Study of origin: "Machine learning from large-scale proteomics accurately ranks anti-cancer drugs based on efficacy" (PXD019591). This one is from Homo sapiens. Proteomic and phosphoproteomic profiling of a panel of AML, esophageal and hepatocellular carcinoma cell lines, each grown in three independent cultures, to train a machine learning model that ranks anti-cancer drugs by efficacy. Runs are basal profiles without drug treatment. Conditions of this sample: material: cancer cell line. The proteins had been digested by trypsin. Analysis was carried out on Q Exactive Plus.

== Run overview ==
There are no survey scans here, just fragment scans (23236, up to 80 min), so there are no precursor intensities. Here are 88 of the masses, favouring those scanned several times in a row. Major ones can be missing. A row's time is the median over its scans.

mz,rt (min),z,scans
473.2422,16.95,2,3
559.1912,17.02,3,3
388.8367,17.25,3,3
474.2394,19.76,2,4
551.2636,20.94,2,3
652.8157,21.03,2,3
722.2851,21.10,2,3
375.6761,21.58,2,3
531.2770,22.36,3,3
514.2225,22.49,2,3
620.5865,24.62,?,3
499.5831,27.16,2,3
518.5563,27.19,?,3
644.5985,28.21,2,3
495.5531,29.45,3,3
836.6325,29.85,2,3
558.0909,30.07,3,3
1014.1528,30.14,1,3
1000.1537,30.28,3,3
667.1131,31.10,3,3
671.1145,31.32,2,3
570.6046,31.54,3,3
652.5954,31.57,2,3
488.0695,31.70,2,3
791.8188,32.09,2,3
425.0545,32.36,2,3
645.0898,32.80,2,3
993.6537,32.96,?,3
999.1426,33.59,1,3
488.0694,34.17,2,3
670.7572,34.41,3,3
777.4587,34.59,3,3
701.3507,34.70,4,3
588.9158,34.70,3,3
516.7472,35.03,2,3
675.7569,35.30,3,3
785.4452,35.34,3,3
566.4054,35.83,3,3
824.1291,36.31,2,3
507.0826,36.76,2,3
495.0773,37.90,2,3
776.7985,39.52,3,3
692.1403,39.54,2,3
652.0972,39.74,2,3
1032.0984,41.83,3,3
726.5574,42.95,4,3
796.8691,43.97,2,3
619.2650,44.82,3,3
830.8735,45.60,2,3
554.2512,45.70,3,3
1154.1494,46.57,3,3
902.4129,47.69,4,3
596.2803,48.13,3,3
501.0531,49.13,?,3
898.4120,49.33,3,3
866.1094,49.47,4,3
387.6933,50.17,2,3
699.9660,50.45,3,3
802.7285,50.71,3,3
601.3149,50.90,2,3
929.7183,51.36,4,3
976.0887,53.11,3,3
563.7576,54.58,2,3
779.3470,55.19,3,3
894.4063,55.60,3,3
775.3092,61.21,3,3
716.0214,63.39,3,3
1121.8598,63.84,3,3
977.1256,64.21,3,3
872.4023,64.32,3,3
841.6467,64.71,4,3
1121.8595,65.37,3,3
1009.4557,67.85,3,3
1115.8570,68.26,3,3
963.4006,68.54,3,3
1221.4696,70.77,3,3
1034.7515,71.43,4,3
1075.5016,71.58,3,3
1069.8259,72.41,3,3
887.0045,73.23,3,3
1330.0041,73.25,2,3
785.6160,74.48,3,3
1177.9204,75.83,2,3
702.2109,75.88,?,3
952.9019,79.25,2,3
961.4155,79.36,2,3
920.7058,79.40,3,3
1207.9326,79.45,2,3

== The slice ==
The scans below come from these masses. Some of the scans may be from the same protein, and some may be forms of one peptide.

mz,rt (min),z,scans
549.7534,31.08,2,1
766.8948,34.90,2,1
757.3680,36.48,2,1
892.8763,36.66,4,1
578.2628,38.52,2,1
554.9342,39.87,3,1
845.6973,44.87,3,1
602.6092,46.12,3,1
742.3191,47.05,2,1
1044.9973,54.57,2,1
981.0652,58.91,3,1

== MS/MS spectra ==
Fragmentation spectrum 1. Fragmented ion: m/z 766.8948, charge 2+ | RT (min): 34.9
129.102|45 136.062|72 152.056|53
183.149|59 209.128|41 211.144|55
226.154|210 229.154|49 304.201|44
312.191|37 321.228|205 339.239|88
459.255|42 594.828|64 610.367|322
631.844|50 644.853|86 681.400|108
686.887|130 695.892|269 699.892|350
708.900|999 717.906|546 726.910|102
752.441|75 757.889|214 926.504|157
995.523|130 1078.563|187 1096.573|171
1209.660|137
Shortlist:
1. KPLTS(ph)SSAAPQRPI (prob. 0.85)
From: Microtubule-associated protein RP/EB family member 1 (MAPRE1, Q15691)
Identified fragments:
129.102|45(?) 136.062|72(?) 152.056|53(?)
183.149|59(?) 209.128|41(b2-17) 211.144|55(y2-18)
226.154|210(b2) 229.154|49(y2) 304.201|44(?)
312.191|37(PLT internal) 321.228|205(b3-18) 339.239|88(b3)
459.255|42(?) 594.828|64(?) 610.367|322(y5)
631.844|50(?) 644.853|86(?) 681.400|108(y6)
686.887|130(?) 695.892|269(?) 699.892|350(?)
708.900|999(?) 717.906|546(parent-98^2) 726.910|102(?)
752.441|75(y7) 757.889|214(parent-18^2) 926.504|157(y9)
995.523|130(y10-98) 1078.563|187(?) 1096.573|171(y11-98)
1209.660|137(y12-98)

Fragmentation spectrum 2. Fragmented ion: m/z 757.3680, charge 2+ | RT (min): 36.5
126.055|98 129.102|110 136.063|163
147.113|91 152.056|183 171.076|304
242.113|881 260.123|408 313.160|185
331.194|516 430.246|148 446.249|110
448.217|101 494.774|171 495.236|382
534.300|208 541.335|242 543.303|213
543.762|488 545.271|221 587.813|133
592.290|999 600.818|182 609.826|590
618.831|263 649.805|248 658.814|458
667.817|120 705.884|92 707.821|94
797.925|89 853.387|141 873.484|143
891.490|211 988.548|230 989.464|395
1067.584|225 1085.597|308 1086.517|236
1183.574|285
Shortlist:
1. STAAPPPPSS(ph)PLPSK (prob. 0.75)
2. STAAPPPPS(ph)SPLPSK (prob. 0.20)
From: Ubiquitin-associated protein 2-like (UBAP2L, Q14157)
Identified fragments for the leading candidate:
126.055|98(?) 129.102|110(y1-18) 136.063|163(?)
147.113|91(y1) 152.056|183(?) 171.076|304(b2-18)
242.113|881(b3-18) 260.123|408(b3) 313.160|185(?)
331.194|516(y3) 430.246|148(?) 446.249|110(y9-98^2)
448.217|101(?) 494.774|171(y10-98^2) 495.236|382(y9^2)
534.300|208(?) 541.335|242(y5) 543.303|213(y11-98^2)
543.762|488(y10^2) 545.271|221(?) 587.813|133(?)
592.290|999(y11^2) 600.818|182(?) 609.826|590(?)
618.831|263(?) 649.805|248(?) 658.814|458(?)
667.817|120(?) 705.884|92(?) 707.821|94(?)
797.925|89(?) 853.387|141(?) 873.484|143(?)
891.490|211(y9-98) 988.548|230(y10-98) 989.464|395(y9)
1067.584|225(?) 1085.597|308(y11-98) 1086.517|236(y10)
1183.574|285(y11)

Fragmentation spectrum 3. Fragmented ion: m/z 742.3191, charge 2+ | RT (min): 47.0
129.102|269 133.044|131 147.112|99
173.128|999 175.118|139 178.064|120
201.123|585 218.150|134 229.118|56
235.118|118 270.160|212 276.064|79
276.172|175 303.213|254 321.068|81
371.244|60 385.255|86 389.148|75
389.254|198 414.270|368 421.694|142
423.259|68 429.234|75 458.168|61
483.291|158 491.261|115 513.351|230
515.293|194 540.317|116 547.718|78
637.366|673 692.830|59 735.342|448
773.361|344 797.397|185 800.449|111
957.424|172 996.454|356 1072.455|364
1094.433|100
Shortlist:
1. SILDC(cam)C(cam)PGS(ph)PVAK (prob. 0.99)
From: Inactive tyrosine-protein kinase PRAG1 (PRAG1, Q86YV5)
Identified fragments:
129.102|269(y1-18) 133.044|131(C(cam) immonium) 147.112|99(y1)
173.128|999(a2) 175.118|139(?) 178.064|120(?)
201.123|585(b2) 218.150|134(y2) 229.118|56(LD internal)
235.118|118(?) 270.160|212(?) 276.064|79(DC(cam) internal)
276.172|175(?) 303.213|254(?) 321.068|81(C(cam)C(cam) internal)
371.244|60(?) 385.255|86(?) 389.148|75(LDC(cam) internal)
389.254|198(?) 414.270|368(y4) 421.694|142(?)
423.259|68(?) 429.234|75(b4) 458.168|61(?)
483.291|158(y5-98) 491.261|115(?) 513.351|230(?)
515.293|194(?) 540.317|116(y6-98) 547.718|78(?)
637.366|673(y7-98) 692.830|59(?) 735.342|448(y7)
773.361|344(?) 797.397|185(y8-98) 800.449|111(?)
957.424|172(y9-98) 996.454|356(?) 1072.455|364(y10-98)
1094.433|100(?)

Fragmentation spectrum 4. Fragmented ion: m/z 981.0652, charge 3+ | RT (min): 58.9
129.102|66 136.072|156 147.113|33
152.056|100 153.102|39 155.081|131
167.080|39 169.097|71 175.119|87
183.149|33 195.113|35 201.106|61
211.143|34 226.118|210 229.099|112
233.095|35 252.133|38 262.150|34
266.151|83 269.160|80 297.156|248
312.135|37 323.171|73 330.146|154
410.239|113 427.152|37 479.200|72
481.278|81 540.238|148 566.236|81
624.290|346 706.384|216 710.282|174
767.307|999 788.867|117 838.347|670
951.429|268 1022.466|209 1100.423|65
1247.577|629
Shortlist:
1. S(ph)SSSNLGADDGYMPMTPGAALAGSGSGSC(cam)R (prob. 0.25)
2. SSSS(ph)NLGADDGYMPMTPGAALAGSGSGSC(cam)R (prob. 0.25)
3. SSS(ph)SNLGADDGYMPMTPGAALAGSGSGSC(cam)R (prob. 0.15)
4. SS(ph)SSNLGADDGYMPMTPGAALAGSGSGSC(cam)R (prob. 0.15)
From: Insulin receptor substrate 2 (IRS2, Q9Y4H2), if the peptide is right
Identified fragments for the leading candidate:
129.102|66(?) 136.072|156(?) 147.113|33(?)
152.056|100(?) 153.102|39(?) 155.081|131(PG internal)
167.080|39(?) 169.097|71(?) 175.119|87(y1)
183.149|33(?) 195.113|35(?) 201.106|61(MP-28 internal)
211.143|34(?) 226.118|210(PGA internal) 229.099|112(MP internal)
233.095|35(MT internal) 252.133|38(?) 262.150|34(?)
266.151|83(?) 269.160|80(?) 297.156|248(PGAA internal)
312.135|37(y6^2) 323.171|73(?) 330.146|154(PMT internal)
410.239|113(PGAAL internal) 427.152|37(?) 479.200|72(y4)
481.278|81(PGAALA internal) 540.238|148(?) 566.236|81(y5)
624.290|346(y14^2) 706.384|216(?) 710.282|174(y7)
767.307|999(y8) 788.867|117(y17^2) 838.347|670(y9)
951.429|268(y10) 1022.466|209(y11) 1100.423|65(?)
1247.577|629(y14)

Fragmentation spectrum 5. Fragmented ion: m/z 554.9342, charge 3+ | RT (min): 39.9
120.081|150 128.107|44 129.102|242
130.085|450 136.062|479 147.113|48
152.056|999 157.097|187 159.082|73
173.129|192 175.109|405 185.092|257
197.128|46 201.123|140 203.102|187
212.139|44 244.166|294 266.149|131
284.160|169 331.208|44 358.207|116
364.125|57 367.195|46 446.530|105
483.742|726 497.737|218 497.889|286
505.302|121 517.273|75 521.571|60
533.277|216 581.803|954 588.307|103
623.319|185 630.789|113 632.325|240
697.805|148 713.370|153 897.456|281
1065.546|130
Shortlist:
1. TTVTPVS(ph)PSFAHNPK (prob. 0.99)
From: Insulin receptor substrate 2 (IRS2, Q9Y4H2)
Identified fragments:
120.081|150(F immonium) 128.107|44(?) 129.102|242(y1-18)
130.085|450(y1-17) 136.062|479(?) 147.113|48(y1)
152.056|999(?) 157.097|187(?) 159.082|73(?)
173.129|192(TV-28 internal) 175.109|405(a2) 185.092|257(b2-18)
197.128|46(PV internal) 201.123|140(TV internal) 203.102|187(b2)
212.139|44(?) 244.166|294(y2) 266.149|131(?)
284.160|169(b3-18) 331.208|44(?) 358.207|116(y3)
364.125|57(PVS(ph) internal) 367.195|46(?) 446.530|105(?)
483.742|726(y9-98^2) 497.737|218(?) 497.889|286(?)
505.302|121(?) 517.273|75(?) 521.571|60(?)
533.277|216(y10-98^2) 581.803|954(y11-98^2) 588.307|103(?)
623.319|185(?) 630.789|113(y11^2) 632.325|240(y12-98^2)
697.805|148(?) 713.370|153(y6) 897.456|281(y8)
1065.546|130(y10-98)

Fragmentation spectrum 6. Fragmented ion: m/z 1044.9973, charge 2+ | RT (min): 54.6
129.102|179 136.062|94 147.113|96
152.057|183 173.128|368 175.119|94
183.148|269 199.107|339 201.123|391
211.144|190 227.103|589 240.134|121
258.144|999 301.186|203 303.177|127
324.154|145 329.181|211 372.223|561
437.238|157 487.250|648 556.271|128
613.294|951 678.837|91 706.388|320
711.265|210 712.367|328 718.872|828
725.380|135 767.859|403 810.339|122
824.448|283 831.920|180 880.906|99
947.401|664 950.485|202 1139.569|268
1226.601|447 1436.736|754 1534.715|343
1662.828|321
Shortlist:
1. SLGAPEPLSGEQLVGS(ph)PQDK (prob. 0.99)
From: DNA excision repair protein ERCC-6-like (ERCC6L, Q2NKX8)
Identified fragments:
129.102|179(y1-18) 136.062|94(?) 147.113|96(y1)
152.057|183(?) 173.128|368(a2) 175.119|94(?)
183.148|269(PL-28 internal) 199.107|339(PE-28 internal) 201.123|391(b2)
211.144|190(PL internal) 227.103|589(PE internal) 240.134|121(b3-18)
258.144|999(b3) 301.186|203(a4) 303.177|127(?)
324.154|145(PEP internal) 329.181|211(b4) 372.223|561(?)
437.238|157(PEPL internal) 487.250|648(y4) 556.271|128(y5-98)
613.294|951(y6-98) 678.837|91(?) 706.388|320(?)
711.265|210(y6) 712.367|328(y7-98) 718.872|828(y14-98^2)
725.380|135(?) 767.859|403(y14^2) 810.339|122(y7)
824.448|283(?) 831.920|180(y16-98^2) 880.906|99(y16^2)
947.401|664(?) 950.485|202(?) 1139.569|268(y11-98)
1226.601|447(y12-98) 1436.736|754(y14-98) 1534.715|343(y14)
1662.828|321(y16-98)

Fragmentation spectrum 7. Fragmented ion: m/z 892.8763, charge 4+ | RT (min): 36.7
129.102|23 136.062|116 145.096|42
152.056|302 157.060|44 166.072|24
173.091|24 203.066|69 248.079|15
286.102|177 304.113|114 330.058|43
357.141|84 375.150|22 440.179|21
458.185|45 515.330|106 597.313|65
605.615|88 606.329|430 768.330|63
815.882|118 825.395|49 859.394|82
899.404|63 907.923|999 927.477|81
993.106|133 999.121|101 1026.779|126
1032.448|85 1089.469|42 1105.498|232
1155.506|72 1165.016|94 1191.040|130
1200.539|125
Shortlist:
1. SDTATGGESAGHATS(ph)SQEPSGC(cam)SDQRPAEDLNIR (prob. 0.35)
2. SDTATGGESAGHATSS(ph)QEPSGC(cam)SDQRPAEDLNIR (prob. 0.30)
3. SDTATGGESAGHAT(ph)SSQEPSGC(cam)SDQRPAEDLNIR (prob. 0.20)
From: UBX domain-containing protein 4 (UBXN4, Q92575)
Identified fragments for the leading candidate:
129.102|23(?) 136.062|116(?) 145.096|42(TA-28 internal)
152.056|302(?) 157.060|44(?) 166.072|24(?)
173.091|24(TA internal) 203.066|69(b2) 248.079|15(?)
286.102|177(b3-18) 304.113|114(b3) 330.058|43(?)
357.141|84(b4-18) 375.150|22(b4) 440.179|21(?)
458.185|45(b5-18) 515.330|106(y4) 597.313|65(y10-18^2)
605.615|88(y16^3) 606.329|430(y10^2) 768.330|63(?)
815.882|118(y14^2) 825.395|49(?) 859.394|82(y15^2)
899.404|63(y16-17^2) 907.923|999(y16^2) 927.477|81(y8)
993.106|133(?) 999.121|101(?) 1026.779|126(?)
1032.448|85(?) 1089.469|42(?) 1105.498|232(?)
1155.506|72(?) 1165.016|94(y21-98^2) 1191.040|130(?)
1200.539|125(y22-98^2)

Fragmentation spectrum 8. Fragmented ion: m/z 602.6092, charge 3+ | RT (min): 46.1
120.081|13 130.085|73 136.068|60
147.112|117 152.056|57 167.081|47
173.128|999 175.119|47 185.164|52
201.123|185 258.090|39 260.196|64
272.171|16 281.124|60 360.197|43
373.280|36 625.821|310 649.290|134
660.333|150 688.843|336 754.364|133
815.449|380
Shortlist:
1. SIMGS(ph)PNSHPSEELLK (prob. 0.98)
From: Serine/threonine-protein phosphatase 1 regulatory subunit 10 (PPP1R10, Q96QC0)
Identified fragments:
120.081|13(?) 130.085|73(y1-17) 136.068|60(?)
147.112|117(y1) 152.056|57(?) 167.081|47(?)
173.128|999(a2) 175.119|47(?) 185.164|52(?)
201.123|185(b2) 258.090|39(?) 260.196|64(y2)
272.171|16(?) 281.124|60(?) 360.197|43(?)
373.280|36(y3) 625.821|310(y11^2) 649.290|134(?)
660.333|150(y12-98^2) 688.843|336(y13-98^2) 754.364|133(y14-98^2)
815.449|380(y7)

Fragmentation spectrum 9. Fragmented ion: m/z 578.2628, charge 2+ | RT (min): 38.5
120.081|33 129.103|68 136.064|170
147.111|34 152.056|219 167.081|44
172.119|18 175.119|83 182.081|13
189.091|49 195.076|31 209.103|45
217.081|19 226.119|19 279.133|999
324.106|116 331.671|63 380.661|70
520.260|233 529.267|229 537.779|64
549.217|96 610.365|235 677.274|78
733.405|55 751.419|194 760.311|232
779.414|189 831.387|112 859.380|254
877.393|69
Shortlist:
1. RS(ph)PQQTVPY (prob. 0.99)
From: Sex comb on midleg-like protein 2 (SCML2, Q9UQR0)
Identified fragments:
120.081|33(?) 129.103|68(?) 136.064|170(?)
147.111|34(?) 152.056|219(?) 167.081|44(?)
172.119|18(?) 175.119|83(?) 182.081|13(y1)
189.091|49(?) 195.076|31(?) 209.103|45(?)
217.081|19(?) 226.119|19(PQ internal) 279.133|999(y2)
324.106|116(b2) 331.671|63(?) 380.661|70(b6-18^2)
520.260|233(?) 529.267|229(?) 537.779|64(?)
549.217|96(b4) 610.365|235(?) 677.274|78(b5)
733.405|55(?) 751.419|194(?) 760.311|232(b6-18)
779.414|189(b7-98) 831.387|112(?) 859.380|254(b7-18)
877.393|69(b7)

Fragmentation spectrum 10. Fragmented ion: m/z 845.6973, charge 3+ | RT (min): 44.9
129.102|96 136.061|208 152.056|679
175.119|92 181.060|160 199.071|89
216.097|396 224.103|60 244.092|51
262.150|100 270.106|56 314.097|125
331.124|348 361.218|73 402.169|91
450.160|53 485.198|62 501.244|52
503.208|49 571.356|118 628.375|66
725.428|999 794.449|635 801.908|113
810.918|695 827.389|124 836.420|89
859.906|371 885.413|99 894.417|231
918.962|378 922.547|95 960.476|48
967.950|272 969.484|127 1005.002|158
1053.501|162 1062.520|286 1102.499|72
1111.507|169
Shortlist:
1. SQDATFS(ph)PGSEQAEKS(ph)PGPIVSR (prob. 0.99)
From: Zinc finger C3HC-type protein 1 (ZC3HC1, Q86WB0)
Identified fragments:
129.102|96(?) 136.061|208(?) 152.056|679(?)
175.119|92(y1) 181.060|160(?) 199.071|89(b2-17)
216.097|396(b2) 224.103|60(?) 244.092|51(QD internal)
262.150|100(y2) 270.106|56(?) 314.097|125(b3-17)
331.124|348(b3) 361.218|73(y3) 402.169|91(?)
450.160|53(?) 485.198|62(b5-18) 501.244|52(?)
503.208|49(b5) 571.356|118(y5) 628.375|66(y6)
725.428|999(y7) 794.449|635(y8-98) 801.908|113(?)
810.918|695(y16-98^2) 827.389|124(?) 836.420|89(?)
859.906|371(y16^2) 885.413|99(?) 894.417|231(y17-98^2)
918.962|378(?) 922.547|95(y9-98) 960.476|48(?)
967.950|272(y18-98^2) 969.484|127(?) 1005.002|158(?)
1053.501|162(?) 1062.520|286(?) 1102.499|72(?)
1111.507|169(y21-98^2)

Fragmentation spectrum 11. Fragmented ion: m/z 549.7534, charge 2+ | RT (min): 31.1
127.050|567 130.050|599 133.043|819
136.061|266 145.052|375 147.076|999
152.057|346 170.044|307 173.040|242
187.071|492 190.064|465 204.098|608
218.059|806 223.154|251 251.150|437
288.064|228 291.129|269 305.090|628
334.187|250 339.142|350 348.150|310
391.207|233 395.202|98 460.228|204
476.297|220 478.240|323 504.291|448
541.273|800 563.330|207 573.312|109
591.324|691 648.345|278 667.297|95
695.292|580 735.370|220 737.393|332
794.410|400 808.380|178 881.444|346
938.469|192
Shortlist:
1. C(cam)GSGPVHISGQ (prob. 0.99)
From: Nucleophosmin (NPM1, P06748)
Identified fragments:
127.050|567(?) 130.050|599(y1-17) 133.043|819(a1)
136.061|266(?) 145.052|375(?) 147.076|999(y1)
152.057|346(?) 170.044|307(?) 173.040|242(?)
187.071|492(y2-17) 190.064|465(a2) 204.098|608(y2)
218.059|806(b2) 223.154|251(HI-28 internal) 251.150|437(HI internal)
288.064|228(?) 291.129|269(y3) 305.090|628(b3)
334.187|250(PVH internal) 339.142|350(b7-18^2) 348.150|310(b7^2)
391.207|233(GPVH internal) 395.202|98(HISG internal) 460.228|204(?)
476.297|220(?) 478.240|323(?) 504.291|448(?)
541.273|800(y5) 563.330|207(?) 573.312|109(?)
591.324|691(PVHISG internal) 648.345|278(?) 667.297|95(a7)
695.292|580(b7) 735.370|220(?) 737.393|332(y7)
794.410|400(y8) 808.380|178(b8) 881.444|346(y9)
938.469|192(y10)

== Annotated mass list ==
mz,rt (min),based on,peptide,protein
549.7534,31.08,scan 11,C(cam)GSGPVHISGQ,NPM1
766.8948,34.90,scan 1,KPLTS(ph)SSAAPQRPI,MAPRE1
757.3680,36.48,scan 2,STAAPPPPSS(ph)PLPSK (site uncertain),UBAP2L
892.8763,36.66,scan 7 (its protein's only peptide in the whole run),SDTATGGESAGHATS(ph)SQEPSGC(cam)SDQRPAEDLNIR (site uncertain),UBXN4 (rests on one peptide)
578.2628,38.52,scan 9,RS(ph)PQQTVPY,SCML2
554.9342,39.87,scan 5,TTVTPVS(ph)PSFAHNPK,IRS2
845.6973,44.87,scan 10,SQDATFS(ph)PGSEQAEKS(ph)PGPIVSR,ZC3HC1
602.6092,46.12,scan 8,SIMGS(ph)PNSHPSEELLK,PPP1R10
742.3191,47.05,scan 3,SILDC(cam)C(cam)PGS(ph)PVAK,PRAG1
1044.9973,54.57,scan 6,SLGAPEPLSGEQLVGS(ph)PQDK,ERCC6L
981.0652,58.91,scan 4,S(ph)SSSNLGADDGYMPMTPGAALAGSGSGSC(cam)R (only a guess),"IRS2, if the peptide is right"